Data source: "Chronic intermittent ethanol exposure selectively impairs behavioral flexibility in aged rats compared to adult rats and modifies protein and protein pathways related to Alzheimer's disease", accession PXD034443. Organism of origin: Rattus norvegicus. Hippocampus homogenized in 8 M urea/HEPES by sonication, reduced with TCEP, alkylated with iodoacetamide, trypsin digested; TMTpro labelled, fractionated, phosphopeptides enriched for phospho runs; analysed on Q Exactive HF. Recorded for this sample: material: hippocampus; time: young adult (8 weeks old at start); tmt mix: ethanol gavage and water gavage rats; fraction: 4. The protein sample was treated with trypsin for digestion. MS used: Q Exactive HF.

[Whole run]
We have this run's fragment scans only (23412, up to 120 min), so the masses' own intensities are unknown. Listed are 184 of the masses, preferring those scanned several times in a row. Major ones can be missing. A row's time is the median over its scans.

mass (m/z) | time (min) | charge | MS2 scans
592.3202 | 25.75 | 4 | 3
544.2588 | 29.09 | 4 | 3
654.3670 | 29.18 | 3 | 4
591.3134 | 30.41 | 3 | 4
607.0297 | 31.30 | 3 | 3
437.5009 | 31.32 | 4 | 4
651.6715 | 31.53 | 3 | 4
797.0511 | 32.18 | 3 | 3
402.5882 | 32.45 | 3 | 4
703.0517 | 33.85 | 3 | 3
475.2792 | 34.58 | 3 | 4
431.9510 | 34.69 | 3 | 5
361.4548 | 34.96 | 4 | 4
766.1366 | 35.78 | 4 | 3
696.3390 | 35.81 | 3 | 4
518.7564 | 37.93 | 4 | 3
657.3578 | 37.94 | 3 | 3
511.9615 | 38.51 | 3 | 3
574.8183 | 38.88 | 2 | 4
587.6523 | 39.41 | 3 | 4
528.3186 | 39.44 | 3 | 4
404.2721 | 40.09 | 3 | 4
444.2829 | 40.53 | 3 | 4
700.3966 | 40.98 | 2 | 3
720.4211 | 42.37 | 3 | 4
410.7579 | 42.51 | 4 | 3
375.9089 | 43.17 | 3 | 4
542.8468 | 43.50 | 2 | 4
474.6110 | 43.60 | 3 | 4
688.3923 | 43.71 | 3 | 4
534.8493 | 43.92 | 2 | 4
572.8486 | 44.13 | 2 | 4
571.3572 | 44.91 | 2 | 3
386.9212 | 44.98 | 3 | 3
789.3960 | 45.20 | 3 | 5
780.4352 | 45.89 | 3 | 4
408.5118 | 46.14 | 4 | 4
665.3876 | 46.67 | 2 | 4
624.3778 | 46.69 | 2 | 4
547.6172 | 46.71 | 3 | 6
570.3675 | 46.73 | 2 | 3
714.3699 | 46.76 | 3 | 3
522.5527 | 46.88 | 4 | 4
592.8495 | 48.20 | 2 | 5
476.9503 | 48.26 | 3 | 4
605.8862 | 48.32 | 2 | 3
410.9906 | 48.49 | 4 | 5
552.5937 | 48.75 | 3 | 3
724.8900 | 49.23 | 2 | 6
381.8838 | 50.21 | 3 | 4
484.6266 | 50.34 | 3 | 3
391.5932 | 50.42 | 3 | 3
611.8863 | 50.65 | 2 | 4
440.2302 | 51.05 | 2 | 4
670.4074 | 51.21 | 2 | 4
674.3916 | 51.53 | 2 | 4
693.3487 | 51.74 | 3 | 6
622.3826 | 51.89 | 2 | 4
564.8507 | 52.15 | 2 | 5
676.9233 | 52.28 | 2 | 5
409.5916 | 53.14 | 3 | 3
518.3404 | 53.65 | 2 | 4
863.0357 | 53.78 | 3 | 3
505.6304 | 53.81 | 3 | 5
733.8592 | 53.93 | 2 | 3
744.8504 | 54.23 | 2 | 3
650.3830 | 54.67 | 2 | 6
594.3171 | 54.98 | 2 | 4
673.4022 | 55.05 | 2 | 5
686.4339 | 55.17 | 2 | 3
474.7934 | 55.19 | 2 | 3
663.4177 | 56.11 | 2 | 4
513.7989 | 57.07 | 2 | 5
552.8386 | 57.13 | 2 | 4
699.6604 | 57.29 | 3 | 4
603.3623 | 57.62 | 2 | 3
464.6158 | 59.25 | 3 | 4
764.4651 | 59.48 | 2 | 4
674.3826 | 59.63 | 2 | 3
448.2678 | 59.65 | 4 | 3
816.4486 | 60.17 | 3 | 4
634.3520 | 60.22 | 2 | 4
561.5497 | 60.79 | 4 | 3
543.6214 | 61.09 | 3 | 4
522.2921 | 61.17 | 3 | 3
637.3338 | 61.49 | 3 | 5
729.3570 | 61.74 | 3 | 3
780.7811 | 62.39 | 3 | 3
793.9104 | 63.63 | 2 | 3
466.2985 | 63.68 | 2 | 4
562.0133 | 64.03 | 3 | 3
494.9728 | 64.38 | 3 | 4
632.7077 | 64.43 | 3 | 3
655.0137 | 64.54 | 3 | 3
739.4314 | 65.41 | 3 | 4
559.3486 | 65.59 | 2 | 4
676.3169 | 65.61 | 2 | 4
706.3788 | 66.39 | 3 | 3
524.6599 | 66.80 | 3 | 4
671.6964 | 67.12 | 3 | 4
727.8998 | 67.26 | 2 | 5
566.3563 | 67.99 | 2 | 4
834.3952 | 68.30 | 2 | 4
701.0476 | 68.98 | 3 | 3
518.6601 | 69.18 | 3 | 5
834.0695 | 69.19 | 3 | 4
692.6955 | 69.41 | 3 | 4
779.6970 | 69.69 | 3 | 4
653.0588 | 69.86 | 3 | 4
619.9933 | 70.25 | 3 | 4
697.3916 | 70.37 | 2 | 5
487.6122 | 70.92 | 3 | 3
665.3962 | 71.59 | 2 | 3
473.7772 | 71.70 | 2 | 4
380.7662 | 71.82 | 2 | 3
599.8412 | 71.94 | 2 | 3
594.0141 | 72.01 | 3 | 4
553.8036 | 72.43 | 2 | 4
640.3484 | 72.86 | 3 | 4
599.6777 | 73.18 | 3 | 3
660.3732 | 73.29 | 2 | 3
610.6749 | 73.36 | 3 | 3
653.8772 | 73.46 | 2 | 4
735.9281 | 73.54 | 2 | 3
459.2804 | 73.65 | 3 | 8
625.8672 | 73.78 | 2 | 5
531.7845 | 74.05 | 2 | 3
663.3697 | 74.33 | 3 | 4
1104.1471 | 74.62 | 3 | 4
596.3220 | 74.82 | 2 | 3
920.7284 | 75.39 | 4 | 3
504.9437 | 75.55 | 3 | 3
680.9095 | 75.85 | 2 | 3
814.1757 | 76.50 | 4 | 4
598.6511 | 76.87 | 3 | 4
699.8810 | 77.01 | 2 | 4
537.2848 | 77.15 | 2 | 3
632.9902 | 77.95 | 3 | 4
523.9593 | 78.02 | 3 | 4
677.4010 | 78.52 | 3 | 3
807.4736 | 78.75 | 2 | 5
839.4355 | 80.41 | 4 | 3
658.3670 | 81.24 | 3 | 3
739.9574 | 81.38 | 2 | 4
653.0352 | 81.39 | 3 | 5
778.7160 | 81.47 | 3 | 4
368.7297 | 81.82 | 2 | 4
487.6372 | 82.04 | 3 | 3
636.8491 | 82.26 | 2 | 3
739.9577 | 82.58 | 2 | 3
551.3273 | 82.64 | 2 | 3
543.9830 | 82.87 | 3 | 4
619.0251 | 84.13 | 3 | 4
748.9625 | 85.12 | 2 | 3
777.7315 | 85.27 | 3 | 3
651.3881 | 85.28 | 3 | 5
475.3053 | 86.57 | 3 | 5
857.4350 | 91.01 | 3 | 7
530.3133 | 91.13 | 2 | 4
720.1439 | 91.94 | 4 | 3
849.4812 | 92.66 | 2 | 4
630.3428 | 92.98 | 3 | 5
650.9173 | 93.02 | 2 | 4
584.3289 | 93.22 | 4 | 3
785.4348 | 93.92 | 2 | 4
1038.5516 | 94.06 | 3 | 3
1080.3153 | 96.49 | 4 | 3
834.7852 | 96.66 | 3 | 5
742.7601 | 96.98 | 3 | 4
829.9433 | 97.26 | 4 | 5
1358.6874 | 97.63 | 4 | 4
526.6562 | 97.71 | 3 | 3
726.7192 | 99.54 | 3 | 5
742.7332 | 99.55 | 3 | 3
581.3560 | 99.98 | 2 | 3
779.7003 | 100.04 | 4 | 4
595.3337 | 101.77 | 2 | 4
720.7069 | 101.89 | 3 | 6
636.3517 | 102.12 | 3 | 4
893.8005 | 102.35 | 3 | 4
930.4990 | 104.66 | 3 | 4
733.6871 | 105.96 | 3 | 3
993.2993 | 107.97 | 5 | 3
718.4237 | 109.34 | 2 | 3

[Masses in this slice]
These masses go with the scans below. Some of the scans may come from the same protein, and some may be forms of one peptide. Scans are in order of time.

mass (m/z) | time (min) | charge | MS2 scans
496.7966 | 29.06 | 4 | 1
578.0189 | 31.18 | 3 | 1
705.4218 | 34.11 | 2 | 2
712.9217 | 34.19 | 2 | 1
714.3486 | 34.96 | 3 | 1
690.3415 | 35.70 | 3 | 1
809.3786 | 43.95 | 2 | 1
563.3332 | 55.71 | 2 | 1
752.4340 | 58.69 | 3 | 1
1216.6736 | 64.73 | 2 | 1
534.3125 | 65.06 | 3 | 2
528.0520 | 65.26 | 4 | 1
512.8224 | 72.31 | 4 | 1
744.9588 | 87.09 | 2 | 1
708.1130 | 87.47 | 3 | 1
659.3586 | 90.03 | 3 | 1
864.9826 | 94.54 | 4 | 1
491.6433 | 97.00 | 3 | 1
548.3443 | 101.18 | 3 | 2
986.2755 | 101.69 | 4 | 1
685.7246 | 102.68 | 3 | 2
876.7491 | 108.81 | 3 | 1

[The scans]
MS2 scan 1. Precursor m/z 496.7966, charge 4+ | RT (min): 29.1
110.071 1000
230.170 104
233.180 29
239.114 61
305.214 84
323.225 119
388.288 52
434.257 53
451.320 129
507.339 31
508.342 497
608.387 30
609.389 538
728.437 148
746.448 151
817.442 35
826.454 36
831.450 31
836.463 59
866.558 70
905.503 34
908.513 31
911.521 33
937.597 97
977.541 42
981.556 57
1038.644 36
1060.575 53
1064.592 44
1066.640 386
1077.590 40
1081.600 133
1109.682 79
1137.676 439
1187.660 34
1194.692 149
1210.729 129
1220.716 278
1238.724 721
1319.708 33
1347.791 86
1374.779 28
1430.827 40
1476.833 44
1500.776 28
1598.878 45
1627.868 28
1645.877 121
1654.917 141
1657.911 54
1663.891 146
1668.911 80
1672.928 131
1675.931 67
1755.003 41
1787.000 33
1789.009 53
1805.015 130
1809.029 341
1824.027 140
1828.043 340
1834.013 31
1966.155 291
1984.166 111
What it could be: {"[+304.2071]-EK[+304.2071]AEATHTGK[+304.2071]": "99%"}
Source protein: Mast/stem cell growth factor receptor (Kit, Q63116)
Labelled peaks: 110.071: immonium H | 239.114: int. TH | 305.214: intact tag | 434.257: b_1 | 451.320: y_1 | 508.342: y_2 | 609.389: y_3 | 728.437: y_4-H2O | 746.448: y_4 | 866.558: b_2 | 937.597: b_3 | 1038.644: a_4 | 1066.640: b_4 | 1109.682: a_5 | 1137.676: b_5 | 1210.729: a_6 | 1220.716: b_6-H2O | 1238.724: b_6 | 1476.833: b_8 | 1984.166: precursor

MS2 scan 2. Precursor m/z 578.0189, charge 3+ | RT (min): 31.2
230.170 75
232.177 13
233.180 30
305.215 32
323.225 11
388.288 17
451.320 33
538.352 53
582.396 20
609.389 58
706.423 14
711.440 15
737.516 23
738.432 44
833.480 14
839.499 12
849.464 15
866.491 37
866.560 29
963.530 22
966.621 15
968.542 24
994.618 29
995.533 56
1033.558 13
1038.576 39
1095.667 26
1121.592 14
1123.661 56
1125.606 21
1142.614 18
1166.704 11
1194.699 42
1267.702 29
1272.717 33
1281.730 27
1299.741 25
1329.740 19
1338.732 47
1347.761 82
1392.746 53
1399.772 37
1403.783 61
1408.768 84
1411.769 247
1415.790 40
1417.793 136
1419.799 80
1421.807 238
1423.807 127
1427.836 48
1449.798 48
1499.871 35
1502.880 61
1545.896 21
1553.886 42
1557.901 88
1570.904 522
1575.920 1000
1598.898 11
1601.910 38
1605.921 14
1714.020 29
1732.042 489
What it could be: {"[+304.2071]-K[+304.2071]EQEASK[+304.2071]": "90%"}
Source protein: Ankyrin 2 (Ank2, F1M5N3)
Labelled peaks: 305.215: intact tag | 451.320: y_1 | 538.352: y_2 | 609.389: y_3 | 737.516: b_1 | 738.432: y_4 | 849.464: y_5-NH3 | 866.491: y_5 | 866.560: b_2 | 966.621: a_3 | 994.618: b_3 | 995.533: y_6 | 1095.667: a_4 | 1123.661: b_4 | 1166.704: a_5 | 1194.699: b_5 | 1281.730: b_6 | 1732.042: precursor

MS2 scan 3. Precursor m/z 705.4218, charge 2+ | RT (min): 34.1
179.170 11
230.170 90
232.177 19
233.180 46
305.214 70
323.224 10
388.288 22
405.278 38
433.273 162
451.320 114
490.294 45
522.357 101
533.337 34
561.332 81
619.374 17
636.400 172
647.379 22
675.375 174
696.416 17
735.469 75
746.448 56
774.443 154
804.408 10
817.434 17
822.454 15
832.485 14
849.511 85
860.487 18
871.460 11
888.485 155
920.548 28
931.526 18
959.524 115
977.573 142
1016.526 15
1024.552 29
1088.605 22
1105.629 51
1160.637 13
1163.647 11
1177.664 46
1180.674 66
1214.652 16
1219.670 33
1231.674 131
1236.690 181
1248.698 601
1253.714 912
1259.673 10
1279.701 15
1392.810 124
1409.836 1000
What it could be: {"[+304.2071]-QGANVNAK[+304.2071]": "99%"}
Source protein: Ankyrin 2 (Ank2, F1M5N3)
Labelled peaks: 305.214: intact tag | 405.278: a_1 | 433.273: b_1 | 451.320: y_1 | 490.294: b_2 | 522.357: y_2 | 533.337: a_3 | 561.332: b_3 | 619.374: y_3-NH3 | 636.400: y_3 | 647.379: a_4 | 675.375: b_4 | 696.416: precursor-H2O²⁺ | 735.469: y_4 | 746.448: a_5 | 774.443: b_5 | 832.485: y_5-NH3 | 849.511: y_5 | 860.487: a_6 | 871.460: b_6-NH3 | 888.485: b_6 | 920.548: y_6 | 931.526: a_7 | 959.524: b_7 | 977.573: y_7 | 1409.836: precursor

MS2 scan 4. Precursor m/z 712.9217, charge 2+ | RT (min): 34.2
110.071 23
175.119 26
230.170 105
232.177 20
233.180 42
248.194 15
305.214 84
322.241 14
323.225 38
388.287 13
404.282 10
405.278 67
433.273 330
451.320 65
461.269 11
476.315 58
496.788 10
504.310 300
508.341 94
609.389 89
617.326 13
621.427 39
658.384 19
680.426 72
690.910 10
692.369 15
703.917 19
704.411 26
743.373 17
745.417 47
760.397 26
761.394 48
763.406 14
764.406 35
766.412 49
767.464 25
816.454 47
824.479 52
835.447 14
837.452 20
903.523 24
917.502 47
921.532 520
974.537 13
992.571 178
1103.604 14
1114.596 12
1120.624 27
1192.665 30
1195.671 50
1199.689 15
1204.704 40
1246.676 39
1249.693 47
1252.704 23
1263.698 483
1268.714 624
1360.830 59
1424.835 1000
What it could be: {"[+304.2071]-QAPGSATGK[+304.2071]": "99%"}
Source protein: Ankyrin 2 (Ank2, F1M5N3)
Labelled peaks: 305.214: intact tag | 405.278: a_1 | 433.273: b_1 | 451.320: y_1 | 461.269: y_7²⁺ | 476.315: a_2 | 496.788: y_8²⁺ | 504.310: b_2 | 508.341: y_2 | 609.389: y_3 | 658.384: b_4 | 680.426: y_4 | 703.917: precursor-H2O²⁺ | 704.411: precursor-NH3²⁺ | 745.417: b_5 | 767.464: y_5 | 816.454: b_6 | 824.479: y_6 | 903.523: y_7-H2O | 917.502: b_7 | 921.532: y_7 | 992.571: y_8 | 1424.835: precursor

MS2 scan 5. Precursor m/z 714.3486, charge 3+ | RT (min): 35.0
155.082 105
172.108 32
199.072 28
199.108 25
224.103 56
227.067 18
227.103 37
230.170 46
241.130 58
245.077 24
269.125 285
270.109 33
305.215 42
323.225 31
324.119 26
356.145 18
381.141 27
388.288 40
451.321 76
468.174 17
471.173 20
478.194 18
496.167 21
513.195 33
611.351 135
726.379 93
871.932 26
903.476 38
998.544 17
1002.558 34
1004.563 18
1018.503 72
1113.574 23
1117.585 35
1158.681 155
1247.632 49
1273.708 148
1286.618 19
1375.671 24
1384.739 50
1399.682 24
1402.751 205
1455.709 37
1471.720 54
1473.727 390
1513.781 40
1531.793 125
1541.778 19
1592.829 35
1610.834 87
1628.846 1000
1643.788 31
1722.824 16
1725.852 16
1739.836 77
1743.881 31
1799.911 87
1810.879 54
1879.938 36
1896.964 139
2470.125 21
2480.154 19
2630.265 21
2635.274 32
What it could be: {"EDPGNPEEDK[+304.2071]DC[+57.0215]K[+304.2071]": "99%"}
Source protein: Ankyrin 2 (Ank2, F1M5N3)
Labelled peaks: 155.082: int. PG | 199.108: int. PE-CO | 227.067: b_2-H2O | 227.103: int. PE | 245.077: b_2 | 269.125: int. PGN | 270.109: int. DPG | 305.215: intact tag | 324.119: b_3-H2O | 356.145: int. PEE | 381.141: b_4-H2O | 451.321: y_1 | 471.173: int. PEED | 496.167: b_5-NH3 | 513.195: b_5 | 611.351: y_2 | 726.379: y_3 | 903.476: int. PEEDK[+304.2071] | 1018.503: int. PEEDK[+304.2071]D | 1158.681: y_4 | 1273.708: y_5 | 1384.739: y_6-H2O | 1402.751: y_6 | 1513.781: y_7-H2O | 1531.793: y_7 | 1610.834: y_8-H2O | 1628.846: y_8 | 1725.852: y_9-NH3 | 1799.911: y_10 | 1879.938: y_11-NH3 | 1896.964: y_11

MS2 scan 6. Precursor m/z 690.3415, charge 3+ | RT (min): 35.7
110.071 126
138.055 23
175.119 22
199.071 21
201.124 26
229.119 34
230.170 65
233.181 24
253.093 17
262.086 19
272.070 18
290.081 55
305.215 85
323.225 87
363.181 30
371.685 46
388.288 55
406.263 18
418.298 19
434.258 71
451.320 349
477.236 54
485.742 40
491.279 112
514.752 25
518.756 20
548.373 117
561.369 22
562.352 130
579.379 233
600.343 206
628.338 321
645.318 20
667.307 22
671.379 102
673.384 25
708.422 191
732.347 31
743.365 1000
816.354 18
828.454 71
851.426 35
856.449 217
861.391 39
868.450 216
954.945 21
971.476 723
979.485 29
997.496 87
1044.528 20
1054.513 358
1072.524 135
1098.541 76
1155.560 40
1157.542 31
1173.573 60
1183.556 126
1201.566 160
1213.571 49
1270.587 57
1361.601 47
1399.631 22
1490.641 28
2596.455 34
What it could be: {"[+304.2071]-EGHDLDTEC[+57.0215]EQK[+304.2071]": "99%"}
Source protein: Ankyrin 2 (Ank2, F1M5N3)
Labelled peaks: 110.071: immonium H | 201.124: int. DL-CO | 229.119: int. DL | 253.093: int. HD | 262.086: int. EC[+57.0215]-CO | 272.070: int. EC[+57.0215]-H2O | 290.081: int. EC[+57.0215] | 305.215: intact tag | 363.181: b_4-H2O²⁺ | 406.263: a_1 | 434.258: b_1 | 451.320: y_1 | 477.236: b_6-H2O²⁺ | 491.279: b_2 | 561.369: y_2-H2O | 562.352: y_2-NH3 | 579.379: y_2 | 600.343: a_3 | 628.338: b_3 | 708.422: y_3 | 743.365: b_4 | 828.454: a_5 | 851.426: y_4-NH3 | 856.449: b_5 | 868.450: y_4 | 971.476: b_6 | 979.485: y_5-H2O | 997.496: y_5 | 1044.528: a_7 | 1054.513: b_7-H2O | 1072.524: b_7 | 1098.541: y_6 | 1173.573: a_8 | 1183.556: b_8-H2O | 1201.566: b_8 | 1213.571: y_7 | 1361.601: b_9 | 1490.641: b_10

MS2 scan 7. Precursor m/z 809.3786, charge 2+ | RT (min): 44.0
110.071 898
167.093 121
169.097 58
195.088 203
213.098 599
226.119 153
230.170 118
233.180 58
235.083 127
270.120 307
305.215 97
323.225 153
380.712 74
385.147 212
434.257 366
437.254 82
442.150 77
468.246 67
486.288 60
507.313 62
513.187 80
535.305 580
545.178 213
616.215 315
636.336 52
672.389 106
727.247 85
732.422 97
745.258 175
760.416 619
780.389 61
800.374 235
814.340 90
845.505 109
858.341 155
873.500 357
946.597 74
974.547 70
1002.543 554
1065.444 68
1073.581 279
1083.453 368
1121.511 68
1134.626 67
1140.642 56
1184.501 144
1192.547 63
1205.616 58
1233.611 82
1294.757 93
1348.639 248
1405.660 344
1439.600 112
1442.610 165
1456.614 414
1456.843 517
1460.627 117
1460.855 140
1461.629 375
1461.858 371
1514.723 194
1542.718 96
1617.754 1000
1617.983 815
What it could be: {"[+304.2071]-ETPQLEAC[+57.0215]DGHG": "99%"}
Source protein: Ankyrin 2 (Ank2, F1M5N3)
Labelled peaks: 110.071: immonium H | 195.088: y_2-H2O | 213.098: y_2 | 226.119: int. PQ | 270.120: y_3 | 305.215: intact tag | 385.147: y_4 | 434.257: b_1 | 468.246: int. PQLE | 507.313: a_2 | 535.305: b_2 | 545.178: y_5 | 616.215: y_6 | 727.247: y_7-H2O | 732.422: a_4 | 745.258: y_7 | 760.416: b_4 | 800.374: precursor-H2O²⁺ | 845.505: a_5 | 858.341: y_8 | 873.500: b_5 | 974.547: a_6 | 1002.543: b_6 | 1065.444: y_10-H2O | 1073.581: b_7 | 1083.453: y_10 | 1184.501: y_11 | 1205.616: a_8 | 1233.611: b_8 | 1348.639: b_9 | 1405.660: b_10 | 1514.723: a_11 | 1542.718: b_11 | 1617.754: precursor

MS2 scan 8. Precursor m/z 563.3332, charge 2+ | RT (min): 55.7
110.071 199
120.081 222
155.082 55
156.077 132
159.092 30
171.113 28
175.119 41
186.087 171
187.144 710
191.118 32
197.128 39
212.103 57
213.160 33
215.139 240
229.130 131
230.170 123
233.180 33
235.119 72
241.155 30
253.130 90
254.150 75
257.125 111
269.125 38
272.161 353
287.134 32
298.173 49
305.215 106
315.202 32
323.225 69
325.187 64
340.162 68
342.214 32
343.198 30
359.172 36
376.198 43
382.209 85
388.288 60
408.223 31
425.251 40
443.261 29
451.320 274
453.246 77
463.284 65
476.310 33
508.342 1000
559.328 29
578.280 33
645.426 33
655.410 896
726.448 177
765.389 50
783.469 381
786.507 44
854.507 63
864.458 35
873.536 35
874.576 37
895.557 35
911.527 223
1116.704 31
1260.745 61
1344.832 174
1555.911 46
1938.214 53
What it could be: {"TLGAGAFGK[+304.2071]": "99%"}
Source protein: Mast/stem cell growth factor receptor (Kit, Q63116)
Labelled peaks: 120.081: immonium F | 171.113: int. LG | 186.087: int. GAG | 187.144: a_2 | 197.128: b_2-H2O | 215.139: b_2 | 254.150: b_3-H2O | 257.125: int. GAGA | 272.161: b_3 | 305.215: intact tag | 315.202: a_4 | 325.187: b_4-H2O | 343.198: b_4 | 382.209: b_5-H2O | 451.320: y_1 | 453.246: b_6-H2O | 508.342: y_2 | 655.410: y_3 | 726.448: y_4 | 783.469: y_5 | 854.507: y_6 | 911.527: y_7

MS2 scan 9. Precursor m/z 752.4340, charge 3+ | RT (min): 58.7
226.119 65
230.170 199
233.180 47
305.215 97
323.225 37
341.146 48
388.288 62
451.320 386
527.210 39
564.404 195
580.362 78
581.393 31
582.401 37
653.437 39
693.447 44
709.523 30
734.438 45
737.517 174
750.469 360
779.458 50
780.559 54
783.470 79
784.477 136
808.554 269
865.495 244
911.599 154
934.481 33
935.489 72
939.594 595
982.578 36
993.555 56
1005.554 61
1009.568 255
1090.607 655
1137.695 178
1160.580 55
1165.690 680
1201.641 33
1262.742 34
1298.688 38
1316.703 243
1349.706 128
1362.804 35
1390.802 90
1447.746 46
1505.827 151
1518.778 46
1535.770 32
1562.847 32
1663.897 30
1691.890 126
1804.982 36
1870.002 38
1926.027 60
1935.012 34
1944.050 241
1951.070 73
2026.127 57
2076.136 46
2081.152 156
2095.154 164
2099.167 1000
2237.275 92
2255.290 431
What it could be: {"[+304.2071]-K[+304.2071]AMPEPQDGELK[+304.2071]": "99%"}
Source protein: Vesicle amine transport 1-like (Vat1l, M0R3N4)
Labelled peaks: 226.119: int. PQ | 305.215: intact tag | 341.146: int. PQD | 451.320: y_1 | 527.210: int. PQDGE | 564.404: y_2 | 693.447: y_3 | 709.523: a_1 | 737.517: b_1 | 750.469: y_4 | 780.559: a_2 | 808.554: b_2 | 865.495: y_5 | 911.599: a_3 | 939.594: b_3 | 993.555: y_6 | 1090.607: y_7 | 1137.695: a_5 | 1165.690: b_5 | 1201.641: y_8-H2O | 1262.742: b_6 | 1298.688: y_9-H2O | 1316.703: y_9 | 1362.804: a_7 | 1390.802: b_7 | 1447.746: y_10 | 1505.827: b_8 | 1518.778: y_11 | 1562.847: b_9 | 1663.897: a_10 | 1691.890: b_10 | 1804.982: b_11 | 2255.290: precursor

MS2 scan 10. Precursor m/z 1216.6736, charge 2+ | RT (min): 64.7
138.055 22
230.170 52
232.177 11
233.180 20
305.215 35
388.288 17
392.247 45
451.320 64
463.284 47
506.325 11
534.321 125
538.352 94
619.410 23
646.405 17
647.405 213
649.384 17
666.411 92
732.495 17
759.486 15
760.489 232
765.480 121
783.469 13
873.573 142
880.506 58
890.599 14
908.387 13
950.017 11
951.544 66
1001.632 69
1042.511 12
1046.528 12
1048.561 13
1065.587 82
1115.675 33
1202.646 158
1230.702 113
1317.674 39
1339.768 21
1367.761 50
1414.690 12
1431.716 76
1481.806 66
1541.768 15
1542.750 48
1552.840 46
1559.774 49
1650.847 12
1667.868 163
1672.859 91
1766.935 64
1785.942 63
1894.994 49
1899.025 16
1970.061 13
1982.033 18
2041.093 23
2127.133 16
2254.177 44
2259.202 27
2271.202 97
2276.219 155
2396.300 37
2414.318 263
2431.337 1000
What it could be: {"[+304.2071]-SAALLLQNDHNADVQSK[+304.2071]": "99%"}
Source protein: Ankyrin 2 (Ank2, F1M5N3)
Labelled peaks: 305.215: intact tag | 392.247: b_1 | 451.320: y_1 | 463.284: b_2 | 506.325: a_3 | 534.321: b_3 | 538.352: y_2 | 619.410: a_4 | 647.405: b_4 | 649.384: y_3-NH3 | 666.411: y_3 | 732.495: a_5 | 760.489: b_5 | 765.480: y_4 | 873.573: b_6 | 880.506: y_5 | 950.017: y_14²⁺ | 951.544: y_6 | 1001.632: b_7 | 1048.561: y_7-NH3 | 1065.587: y_7 | 1115.675: b_8 | 1202.646: y_8 | 1230.702: b_9 | 1317.674: y_9 | 1339.768: a_10 | 1367.761: b_10 | 1414.690: y_10-NH3 | 1431.716: y_10 | 1481.806: b_11 | 1541.768: y_11-H2O | 1542.750: y_11-NH3 | 1552.840: b_12 | 1559.774: y_11 | 1650.847: b_13-NH3 | 1667.868: b_13 | 1672.859: y_12 | 1766.935: b_14 | 1785.942: y_13 | 1894.994: b_15 | 1899.025: y_14 | 1970.061: y_15 | 1982.033: b_16 | 2041.093: y_16

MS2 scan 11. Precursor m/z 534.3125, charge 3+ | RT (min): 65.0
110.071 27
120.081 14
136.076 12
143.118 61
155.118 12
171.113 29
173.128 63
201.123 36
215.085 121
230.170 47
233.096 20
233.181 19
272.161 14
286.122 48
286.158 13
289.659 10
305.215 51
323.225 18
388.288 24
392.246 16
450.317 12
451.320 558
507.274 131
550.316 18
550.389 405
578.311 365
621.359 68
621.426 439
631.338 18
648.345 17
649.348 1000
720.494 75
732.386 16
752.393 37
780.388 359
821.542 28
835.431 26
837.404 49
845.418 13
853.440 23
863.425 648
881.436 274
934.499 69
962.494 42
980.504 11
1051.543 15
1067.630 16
What it could be: {"[+304.2071]-SDAAMTVAVK[+304.2071]": "99%"}
Source protein: Mast/stem cell growth factor receptor (Kit, Q63116)
Labelled peaks: 143.118: int. VA-CO | 171.113: int. VA | 173.128: int. TV-CO | 201.123: int. TV | 215.085: int. MT-H2O | 233.096: int. MT | 272.161: int. TVA | 305.215: intact tag | 392.246: b_1 | 451.320: y_1 | 507.274: b_2 | 550.316: a_3 | 550.389: y_2 | 578.311: b_3 | 621.426: y_3 | 631.338: b_4-H2O | 649.348: b_4 | 720.494: y_4 | 752.393: a_5 | 780.388: b_5 | 821.542: y_5 | 853.440: a_6 | 863.425: b_6-H2O | 881.436: b_6 | 962.494: b_7-H2O | 980.504: b_7 | 1051.543: b_8

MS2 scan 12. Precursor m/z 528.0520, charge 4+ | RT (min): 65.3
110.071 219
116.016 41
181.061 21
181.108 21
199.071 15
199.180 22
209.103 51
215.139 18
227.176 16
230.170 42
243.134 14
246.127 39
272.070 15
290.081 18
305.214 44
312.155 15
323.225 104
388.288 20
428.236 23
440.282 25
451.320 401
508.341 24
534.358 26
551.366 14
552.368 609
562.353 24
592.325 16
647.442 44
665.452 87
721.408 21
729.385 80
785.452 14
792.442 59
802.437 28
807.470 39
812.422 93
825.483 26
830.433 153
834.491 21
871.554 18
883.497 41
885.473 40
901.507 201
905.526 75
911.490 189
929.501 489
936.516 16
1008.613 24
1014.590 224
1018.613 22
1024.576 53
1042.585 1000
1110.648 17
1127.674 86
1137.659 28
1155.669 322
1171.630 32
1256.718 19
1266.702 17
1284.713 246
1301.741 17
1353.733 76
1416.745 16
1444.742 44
What it could be: {"[+304.2071]-HATDTVLIEC[+57.0215]LTK[+304.2071]": "99%"}
Source protein: Ankyrin 2 (Ank2, F1M5N3)
Labelled peaks: 110.071: immonium H | 199.180: int. LI-CO | 215.139: int. LT | 227.176: int. LI | 243.134: int. IE | 272.070: int. EC[+57.0215]-H2O | 290.081: int. EC[+57.0215] | 305.214: intact tag | 451.320: y_1 | 534.358: y_2-H2O | 552.368: y_2 | 647.442: y_3-H2O | 665.452: y_3 | 729.385: b_4 | 802.437: a_5 | 807.470: y_4-H2O | 812.422: b_5-H2O | 825.483: y_4 | 830.433: b_5 | 901.507: a_6 | 911.490: b_6-H2O | 929.501: b_6 | 936.516: y_5-H2O | 1014.590: a_7 | 1024.576: b_7-H2O | 1042.585: b_7 | 1127.674: a_8 | 1137.659: b_8-H2O | 1155.669: b_8 | 1256.718: a_9 | 1266.702: b_9-H2O | 1284.713: b_9 | 1416.745: a_10 | 1444.742: b_10

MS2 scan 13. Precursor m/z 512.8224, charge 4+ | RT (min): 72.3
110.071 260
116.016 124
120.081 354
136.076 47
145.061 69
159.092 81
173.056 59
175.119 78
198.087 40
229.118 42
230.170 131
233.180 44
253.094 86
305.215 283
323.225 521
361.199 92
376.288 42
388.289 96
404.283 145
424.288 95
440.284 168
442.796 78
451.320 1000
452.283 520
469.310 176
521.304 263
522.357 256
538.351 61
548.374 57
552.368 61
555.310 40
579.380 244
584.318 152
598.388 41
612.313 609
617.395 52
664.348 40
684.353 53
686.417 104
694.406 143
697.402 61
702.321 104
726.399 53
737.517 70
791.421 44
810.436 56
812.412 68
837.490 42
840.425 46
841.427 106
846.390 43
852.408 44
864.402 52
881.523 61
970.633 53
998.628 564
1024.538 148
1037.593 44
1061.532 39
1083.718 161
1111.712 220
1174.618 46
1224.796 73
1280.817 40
What it could be: {"[+304.2071]-K[+304.2071]FNILGTNTK[+304.2071]": "99%"}
Source protein: Signal transducer and activator of transcription 3 (Stat3, P52631)
Labelled peaks: 120.081: immonium F | 305.215: intact tag | 442.796: b_2²⁺ | 451.320: y_1 | 552.368: y_2 | 737.517: b_1 | 970.633: a_3 | 998.628: b_3 | 1083.718: a_4 | 1111.712: b_4 | 1224.796: b_5

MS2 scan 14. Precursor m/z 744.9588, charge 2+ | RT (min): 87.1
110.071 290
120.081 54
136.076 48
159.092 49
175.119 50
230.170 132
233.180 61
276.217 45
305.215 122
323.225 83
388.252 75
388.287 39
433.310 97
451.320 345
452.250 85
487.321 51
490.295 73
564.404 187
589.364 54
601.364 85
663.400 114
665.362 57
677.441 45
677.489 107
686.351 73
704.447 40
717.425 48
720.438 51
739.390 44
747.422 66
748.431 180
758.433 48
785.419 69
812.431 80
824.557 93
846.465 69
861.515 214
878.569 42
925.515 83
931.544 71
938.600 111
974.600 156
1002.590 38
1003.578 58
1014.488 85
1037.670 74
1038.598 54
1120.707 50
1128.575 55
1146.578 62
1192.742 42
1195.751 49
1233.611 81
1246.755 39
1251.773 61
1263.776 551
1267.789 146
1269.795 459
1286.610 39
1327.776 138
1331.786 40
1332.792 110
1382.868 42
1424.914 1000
What it could be: {"[+304.2071]-M[+15.9949]VNFLLK[+304.2071]": "99%"}
Source protein: Ankyrin 2 (Ank2, F1M5N3)
Labelled peaks: 120.081: immonium F | 305.215: intact tag | 433.310: y_1-H2O | 451.320: y_1 | 452.250: b_1 | 487.321: b_2-CH4SO | 564.404: y_2 | 601.364: b_3-CH4SO | 665.362: b_3 | 677.489: y_3 | 748.431: b_4-CH4SO | 812.431: b_4 | 824.557: y_4 | 861.515: b_5-CH4SO | 925.515: b_5 | 938.600: y_5 | 974.600: b_6-CH4SO | 1037.670: y_6 | 1038.598: b_6

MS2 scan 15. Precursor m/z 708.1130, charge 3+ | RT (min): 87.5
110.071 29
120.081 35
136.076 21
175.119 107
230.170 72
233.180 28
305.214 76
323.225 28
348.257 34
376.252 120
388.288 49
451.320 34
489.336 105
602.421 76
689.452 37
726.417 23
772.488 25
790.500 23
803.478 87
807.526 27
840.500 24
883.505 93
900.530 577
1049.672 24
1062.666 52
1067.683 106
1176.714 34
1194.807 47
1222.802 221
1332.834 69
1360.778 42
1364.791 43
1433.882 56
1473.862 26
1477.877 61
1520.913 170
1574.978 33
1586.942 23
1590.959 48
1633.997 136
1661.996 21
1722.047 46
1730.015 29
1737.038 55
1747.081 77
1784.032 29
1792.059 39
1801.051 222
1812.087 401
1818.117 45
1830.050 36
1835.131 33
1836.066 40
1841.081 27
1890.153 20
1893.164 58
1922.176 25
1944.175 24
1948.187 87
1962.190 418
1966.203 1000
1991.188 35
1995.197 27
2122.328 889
What it could be: {"[+304.2071]-AILSTK[+304.2071]PPGTFLLR": "99%"}
Source protein: Signal transducer and activator of transcription 3 (Stat3, P52631)
Labelled peaks: 120.081: immonium F | 175.119: y_1 | 305.214: intact tag | 348.257: a_1 | 376.252: b_1 | 489.336: b_2 | 602.421: b_3 | 689.452: b_4 | 772.488: b_5-H2O | 790.500: b_5 | 803.478: y_7 | 883.505: y_8-NH3 | 900.530: y_8 | 1194.807: a_6 | 1222.802: b_6 | 1332.834: y_9 | 1433.882: y_10 | 1520.913: y_11 | 1574.978: b_10 | 1633.997: y_12 | 1722.047: b_11 | 1747.081: y_13 | 1818.117: b_12-NH3 | 1835.131: b_12 | 2122.328: precursor

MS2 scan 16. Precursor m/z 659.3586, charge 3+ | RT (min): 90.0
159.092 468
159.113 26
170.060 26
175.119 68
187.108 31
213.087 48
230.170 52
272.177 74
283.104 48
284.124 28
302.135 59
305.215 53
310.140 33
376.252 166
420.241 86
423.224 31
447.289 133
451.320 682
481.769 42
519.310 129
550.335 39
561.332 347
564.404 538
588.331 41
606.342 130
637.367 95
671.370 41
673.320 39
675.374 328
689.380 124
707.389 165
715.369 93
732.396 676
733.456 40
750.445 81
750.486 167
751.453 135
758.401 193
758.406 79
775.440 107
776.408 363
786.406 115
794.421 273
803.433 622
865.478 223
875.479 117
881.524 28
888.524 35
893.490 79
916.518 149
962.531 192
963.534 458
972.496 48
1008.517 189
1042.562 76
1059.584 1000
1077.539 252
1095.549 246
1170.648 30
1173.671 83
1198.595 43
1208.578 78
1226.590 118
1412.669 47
What it could be: {"[+304.2071]-DVSTSVDSMWIK[+304.2071]": "99%"}
Source protein: Mast/stem cell growth factor receptor (Kit, Q63116)
Labelled peaks: 159.092: immonium W | 159.113: int. VS-CO | 187.108: int. VS | 284.124: int. SVD-H2O | 302.135: int. SVD | 305.215: intact tag | 420.241: b_1 | 451.320: y_1 | 519.310: b_2 | 564.404: y_2 | 588.331: b_3-H2O | 606.342: b_3 | 689.380: b_4-H2O | 707.389: b_4 | 733.456: y_3-NH3 | 750.486: y_3 | 776.408: b_5-H2O | 794.421: b_5 | 875.479: b_6-H2O | 881.524: y_4 | 893.490: b_6 | 1008.517: b_7 | 1077.539: b_8-H2O | 1095.549: b_8 | 1198.595: a_9 | 1208.578: b_9-H2O | 1226.590: b_9 | 1412.669: b_10

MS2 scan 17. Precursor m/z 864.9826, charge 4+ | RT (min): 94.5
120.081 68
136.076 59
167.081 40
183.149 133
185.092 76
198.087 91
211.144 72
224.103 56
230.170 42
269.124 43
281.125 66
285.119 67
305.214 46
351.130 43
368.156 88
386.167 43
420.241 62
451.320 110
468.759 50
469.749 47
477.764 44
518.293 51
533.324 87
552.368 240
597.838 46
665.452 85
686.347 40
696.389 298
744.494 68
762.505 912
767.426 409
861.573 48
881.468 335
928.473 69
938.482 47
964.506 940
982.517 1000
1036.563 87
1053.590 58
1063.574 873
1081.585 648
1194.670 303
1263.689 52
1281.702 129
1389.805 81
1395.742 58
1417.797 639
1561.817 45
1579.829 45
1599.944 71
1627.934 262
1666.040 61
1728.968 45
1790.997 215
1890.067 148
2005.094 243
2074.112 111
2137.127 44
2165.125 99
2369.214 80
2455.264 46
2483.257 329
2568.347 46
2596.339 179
What it could be: {"SRDVEVLEGK[+304.2071]PIYVDC[+57.0215]FGNLVPLTK[+304.2071]": "99%"}
Source protein: Ankyrin 2 (Ank2, F1M5N3)
Labelled peaks: 120.081: immonium F | 136.076: immonium Y | 305.214: intact tag | 451.320: y_1 | 552.368: y_2 | 665.452: y_3 | 686.347: b_6 | 744.494: y_4-H2O | 762.505: y_4 | 861.573: y_5 | 928.473: b_8 | 1389.805: a_10 | 1417.797: b_10 | 1599.944: a_12 | 1627.934: b_12 | 1728.968: precursor²⁺ | 1790.997: b_13 | 1890.067: b_14 | 2005.094: b_15 | 2137.127: a_16 | 2165.125: b_16 | 2369.214: b_18 | 2455.264: a_19 | 2483.257: b_19 | 2568.347: a_20 | 2596.339: b_20

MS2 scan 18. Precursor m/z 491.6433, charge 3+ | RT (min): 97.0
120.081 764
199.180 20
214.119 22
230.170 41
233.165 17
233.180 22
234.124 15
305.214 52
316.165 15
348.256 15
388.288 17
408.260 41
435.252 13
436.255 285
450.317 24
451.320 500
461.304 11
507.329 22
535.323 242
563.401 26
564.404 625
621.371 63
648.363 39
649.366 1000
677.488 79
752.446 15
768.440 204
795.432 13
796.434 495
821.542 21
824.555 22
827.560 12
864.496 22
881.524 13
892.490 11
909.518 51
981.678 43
Against scan 14, the neutral mass is about 15.99 Da lighter. Recurring here: scan 14's y_1, y_2, y_3 and y_4. Shifted by that mass: scan 14's b_1 to 436.255, b_3 to 649.366, b_4 to 796.434, b_5 to 909.518.
What it could be: {"[+304.2071]-MVNFLLK[+304.2071]": "99%"}
Source protein: Ankyrin 2 (Ank2, F1M5N3)
Labelled peaks: 120.081: immonium F | 214.119: int. VN | 305.214: intact tag | 408.260: a_1 | 436.255: b_1 | 451.320: y_1 | 507.329: a_2 | 535.323: b_2 | 564.404: y_2 | 621.371: a_3 | 649.366: b_3 | 677.488: y_3 | 768.440: a_4 | 796.434: b_4 | 824.555: y_4 | 881.524: a_5 | 892.490: b_5-NH3 | 909.518: b_5

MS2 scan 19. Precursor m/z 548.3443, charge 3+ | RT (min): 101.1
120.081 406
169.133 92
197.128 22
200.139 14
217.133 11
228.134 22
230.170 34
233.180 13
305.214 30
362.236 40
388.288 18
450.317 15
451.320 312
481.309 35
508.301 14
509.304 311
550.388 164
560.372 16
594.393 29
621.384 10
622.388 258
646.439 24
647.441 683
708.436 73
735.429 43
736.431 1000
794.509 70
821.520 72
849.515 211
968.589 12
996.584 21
What it could be: {"[+304.2071]-GFINIFPVK[+304.2071]": "99%"}
Source protein: Mast/stem cell growth factor receptor (Kit, Q63116)
Labelled peaks: 120.081: immonium F | 169.133: int. PV-CO | 197.128: int. PV | 200.139: int. IN-CO | 228.134: int. IN | 305.214: intact tag | 362.236: b_1 | 451.320: y_1 | 481.309: a_2 | 509.304: b_2 | 550.388: y_2 | 594.393: a_3 | 622.388: b_3 | 647.441: y_3 | 708.436: a_4 | 736.431: b_4 | 794.509: y_4 | 821.520: a_5 | 849.515: b_5 | 968.589: a_6 | 996.584: b_6

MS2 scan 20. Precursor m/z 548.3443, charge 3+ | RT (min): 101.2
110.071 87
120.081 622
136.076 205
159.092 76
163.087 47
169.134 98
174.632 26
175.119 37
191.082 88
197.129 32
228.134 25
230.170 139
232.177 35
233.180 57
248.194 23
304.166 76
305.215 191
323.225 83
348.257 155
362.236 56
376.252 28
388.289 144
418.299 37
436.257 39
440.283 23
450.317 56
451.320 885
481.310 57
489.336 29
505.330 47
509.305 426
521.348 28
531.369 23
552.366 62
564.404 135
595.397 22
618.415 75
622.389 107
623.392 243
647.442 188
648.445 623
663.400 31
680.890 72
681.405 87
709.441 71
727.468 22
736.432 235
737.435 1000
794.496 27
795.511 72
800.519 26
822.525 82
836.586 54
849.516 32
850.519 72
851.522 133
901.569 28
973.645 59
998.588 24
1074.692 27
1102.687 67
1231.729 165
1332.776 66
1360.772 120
Same precursor as scan 19 and at about the same time. Shared peaks include that scan's b_1, b_2, b_3, b_4, b_5, y_1 and y_3.
What it could be: {"[+304.2071]-GFINIFPVK[+304.2071]": "99%"}
Source protein: Mast/stem cell growth factor receptor (Kit, Q63116)
Labelled peaks: 120.081: immonium F | 305.215: intact tag | 362.236: b_1 | 451.320: y_1 | 481.310: a_2 | 509.305: b_2 | 622.389: b_3 | 647.442: y_3 | 736.432: b_4 | 849.516: b_5

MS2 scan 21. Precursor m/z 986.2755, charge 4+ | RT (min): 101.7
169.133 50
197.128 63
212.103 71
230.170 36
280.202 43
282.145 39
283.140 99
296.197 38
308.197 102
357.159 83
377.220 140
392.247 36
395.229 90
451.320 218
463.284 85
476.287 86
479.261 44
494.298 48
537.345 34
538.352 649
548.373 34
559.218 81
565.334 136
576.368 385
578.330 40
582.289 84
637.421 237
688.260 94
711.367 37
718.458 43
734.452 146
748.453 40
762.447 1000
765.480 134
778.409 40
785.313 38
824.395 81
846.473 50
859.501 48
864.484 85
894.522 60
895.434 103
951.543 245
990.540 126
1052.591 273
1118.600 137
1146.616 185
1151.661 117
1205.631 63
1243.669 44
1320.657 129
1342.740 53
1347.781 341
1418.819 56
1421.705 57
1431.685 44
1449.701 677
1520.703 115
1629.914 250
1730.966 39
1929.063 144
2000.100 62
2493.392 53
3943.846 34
What it could be: {"[+304.2071]-SALWPMQSDEPPLSVAPTTPNAPVVTGEQVSK[+304.2071]": "99%"}
Source protein: Ankyrin 2 (Ank2, F1M5N3)
Labelled peaks: 169.133: int. PV-CO | 197.128: int. PV | 212.103: int. PN | 283.140: int. PNA | 296.197: int. PVV | 308.197: int. PPL | 357.159: int. PMQ | 392.247: b_1 | 395.229: int. PPLS | 451.320: y_1 | 463.284: b_2 | 479.261: int. PNAPV | 494.298: int. PPLSV | 538.352: y_2 | 548.373: a_3 | 559.218: int. PMQSD | 565.334: int. PPLSVA | 576.368: b_3 | 578.330: int. PNAPVV | 582.289: int. PTTPNA | 637.421: y_3 | 688.260: int. PMQSDE | 734.452: a_4 | 748.453: y_4-NH3 | 762.447: b_4 | 765.480: y_4 | 859.501: b_5 | 894.522: y_5 | 951.543: y_6 | 990.540: b_6 | 1052.591: y_7 | 1118.600: b_7 | 1151.661: y_8 | 1205.631: b_8 | 1320.657: b_9 | 1347.781: y_10 | 1418.819: y_11 | 1421.705: a_10 | 1431.685: b_10-H2O | 1449.701: b_10 | 1629.914: y_13 | 1730.966: y_14 | 1929.063: y_16 | 2000.100: y_17 | 2493.392: y_22

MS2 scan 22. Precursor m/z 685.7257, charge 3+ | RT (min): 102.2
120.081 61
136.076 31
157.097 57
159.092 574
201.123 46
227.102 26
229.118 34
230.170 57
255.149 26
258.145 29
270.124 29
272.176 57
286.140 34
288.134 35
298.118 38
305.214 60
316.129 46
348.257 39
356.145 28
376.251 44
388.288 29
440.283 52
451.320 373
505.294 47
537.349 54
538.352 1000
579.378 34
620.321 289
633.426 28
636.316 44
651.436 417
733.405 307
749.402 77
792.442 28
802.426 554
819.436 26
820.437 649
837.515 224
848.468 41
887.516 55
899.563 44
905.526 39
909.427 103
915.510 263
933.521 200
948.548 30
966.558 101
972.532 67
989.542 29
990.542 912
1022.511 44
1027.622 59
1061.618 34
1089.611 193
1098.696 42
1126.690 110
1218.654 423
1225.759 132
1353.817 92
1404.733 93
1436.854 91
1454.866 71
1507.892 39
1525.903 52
What it could be: {"[+304.2071]-AEDLSLGVEWLSK[+304.2071]": "99%"}
Source protein: Matrix metallopeptidase 17 (Mmp17, D3ZXJ0)
Labelled peaks: 157.097: int. GV | 159.092: immonium W | 201.123: int. LS | 229.118: int. DL | 258.145: int. SLG | 286.140: int. GVE | 288.134: int. EW-CO | 298.118: int. EW-H2O | 305.214: intact tag | 316.129: int. EW | 348.257: a_1 | 376.251: b_1 | 451.320: y_1 | 505.294: b_2 | 538.352: y_2 | 620.321: b_3 | 633.426: y_3-H2O | 651.436: y_3 | 733.405: b_4 | 792.442: a_5 | 802.426: b_5-H2O | 820.437: b_5 | 837.515: y_4 | 905.526: a_6 | 915.510: b_6-H2O | 933.521: b_6 | 948.548: y_5-H2O | 966.558: y_5 | 972.532: b_7-H2O | 990.542: b_7 | 1061.618: a_8 | 1089.611: b_8 | 1218.654: b_9 | 1404.733: b_10

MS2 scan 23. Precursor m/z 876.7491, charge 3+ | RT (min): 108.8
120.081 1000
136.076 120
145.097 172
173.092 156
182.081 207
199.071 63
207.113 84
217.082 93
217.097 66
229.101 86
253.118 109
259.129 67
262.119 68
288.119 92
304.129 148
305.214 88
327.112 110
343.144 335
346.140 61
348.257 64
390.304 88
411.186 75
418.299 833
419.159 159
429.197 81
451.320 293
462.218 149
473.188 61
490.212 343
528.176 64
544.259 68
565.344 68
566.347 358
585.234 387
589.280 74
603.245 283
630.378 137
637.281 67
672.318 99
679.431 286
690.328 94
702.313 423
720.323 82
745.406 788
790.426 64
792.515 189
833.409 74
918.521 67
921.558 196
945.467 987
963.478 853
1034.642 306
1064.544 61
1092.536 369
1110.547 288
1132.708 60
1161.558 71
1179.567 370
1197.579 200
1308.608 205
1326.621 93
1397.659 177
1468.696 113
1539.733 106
What it could be: {"[+304.2071]-IPDDMSFSEAAAFPMNFVTAY": "99%"}
Source protein: Vesicle amine transport 1-like (Vat1l, M0R3N4)
Labelled peaks: 120.081: immonium F | 136.076: immonium Y | 145.097: int. TA-CO | 173.092: int. TA | 182.081: y_1 | 199.071: int. SE-H2O | 217.082: int. SE | 229.101: int. PM | 253.118: y_2 | 262.119: int. NF | 288.119: int. SEA | 305.214: intact tag | 343.144: int. PMN | 390.304: a_1 | 418.299: b_1 | 490.212: int. FPMN | 589.280: int. PMNFV | 630.378: b_3 | 690.328: int. PMNFVT | 745.406: b_4 | 945.467: b_6-H2O | 963.478: b_6 | 1092.536: b_7-H2O | 1110.547: b_7 | 1179.567: b_8-H2O | 1197.579: b_8 | 1308.608: b_9-H2O | 1326.621: b_9 | 1397.659: b_10 | 1468.696: b_11 | 1539.733: b_12

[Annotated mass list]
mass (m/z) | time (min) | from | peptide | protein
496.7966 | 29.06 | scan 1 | [+304.2071]-EK[+304.2071]AEATHTGK[+304.2071] | Kit
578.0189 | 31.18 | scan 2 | [+304.2071]-K[+304.2071]EQEASK[+304.2071] | Ank2
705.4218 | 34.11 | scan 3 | [+304.2071]-QGANVNAK[+304.2071] | Ank2
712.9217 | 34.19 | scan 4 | [+304.2071]-QAPGSATGK[+304.2071] | Ank2
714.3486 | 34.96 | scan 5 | EDPGNPEEDK[+304.2071]DC[+57.0215]K[+304.2071] | Ank2
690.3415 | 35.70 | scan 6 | [+304.2071]-EGHDLDTEC[+57.0215]EQK[+304.2071] | Ank2
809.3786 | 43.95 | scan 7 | [+304.2071]-ETPQLEAC[+57.0215]DGHG | Ank2
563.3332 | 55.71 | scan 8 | TLGAGAFGK[+304.2071] | Kit
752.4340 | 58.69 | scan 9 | [+304.2071]-K[+304.2071]AMPEPQDGELK[+304.2071] | Vat1l
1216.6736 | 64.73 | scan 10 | [+304.2071]-SAALLLQNDHNADVQSK[+304.2071] | Ank2
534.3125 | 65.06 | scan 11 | [+304.2071]-SDAAMTVAVK[+304.2071] | Kit
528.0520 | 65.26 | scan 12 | [+304.2071]-HATDTVLIEC[+57.0215]LTK[+304.2071] | Ank2
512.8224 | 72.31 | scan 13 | [+304.2071]-K[+304.2071]FNILGTNTK[+304.2071] | Stat3
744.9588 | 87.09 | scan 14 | [+304.2071]-M[+15.9949]VNFLLK[+304.2071] | Ank2
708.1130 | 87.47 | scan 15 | [+304.2071]-AILSTK[+304.2071]PPGTFLLR | Stat3
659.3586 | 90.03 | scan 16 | [+304.2071]-DVSTSVDSMWIK[+304.2071] | Kit
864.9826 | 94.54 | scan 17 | SRDVEVLEGK[+304.2071]PIYVDC[+57.0215]FGNLVPLTK[+304.2071] | Ank2
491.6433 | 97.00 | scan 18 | [+304.2071]-MVNFLLK[+304.2071] | Ank2
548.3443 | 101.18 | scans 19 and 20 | [+304.2071]-GFINIFPVK[+304.2071] | Kit
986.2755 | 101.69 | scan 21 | [+304.2071]-SALWPMQSDEPPLSVAPTTPNAPVVTGEQVSK[+304.2071] | Ank2
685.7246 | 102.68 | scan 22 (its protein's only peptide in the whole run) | [+304.2071]-AEDLSLGVEWLSK[+304.2071] | Mmp17 (rests on one peptide)
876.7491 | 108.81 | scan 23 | [+304.2071]-IPDDMSFSEAAAFPMNFVTAY | Vat1l

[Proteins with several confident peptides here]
- Scans 1, 8, 11, 16, 19 and 20: 5 peptides of Mast/stem cell growth factor receptor (Kit, Q63116). These scans cover residues 85-94, 237-248, 313-321, 596-604 and 616-625 of its 978 residues.
- Scans 2, 3, 4, 5, 6, 7, 10, 12, 14, 17, 18 and 21: 11 peptides of Ankyrin 2 (Ank2, F1M5N3). These scans cover residues 203-219, 739-753, 1333-1357, 1905-1913, 2688-2700, 2725-2736, 2948-2991, 3582-3594 and 3648-3654 of its 4017 residues.
- Scans 9 and 23: 2 peptides of Vesicle amine transport 1-like (Vat1l, M0R3N4). These scans cover residues 59-70 and 147-167 of its 417 residues.
- Scans 13 and 15: 2 peptides of Signal transducer and activator of transcription 3 (Stat3, P52631). These scans cover residues 383-392 and 596-609 of its 770 residues.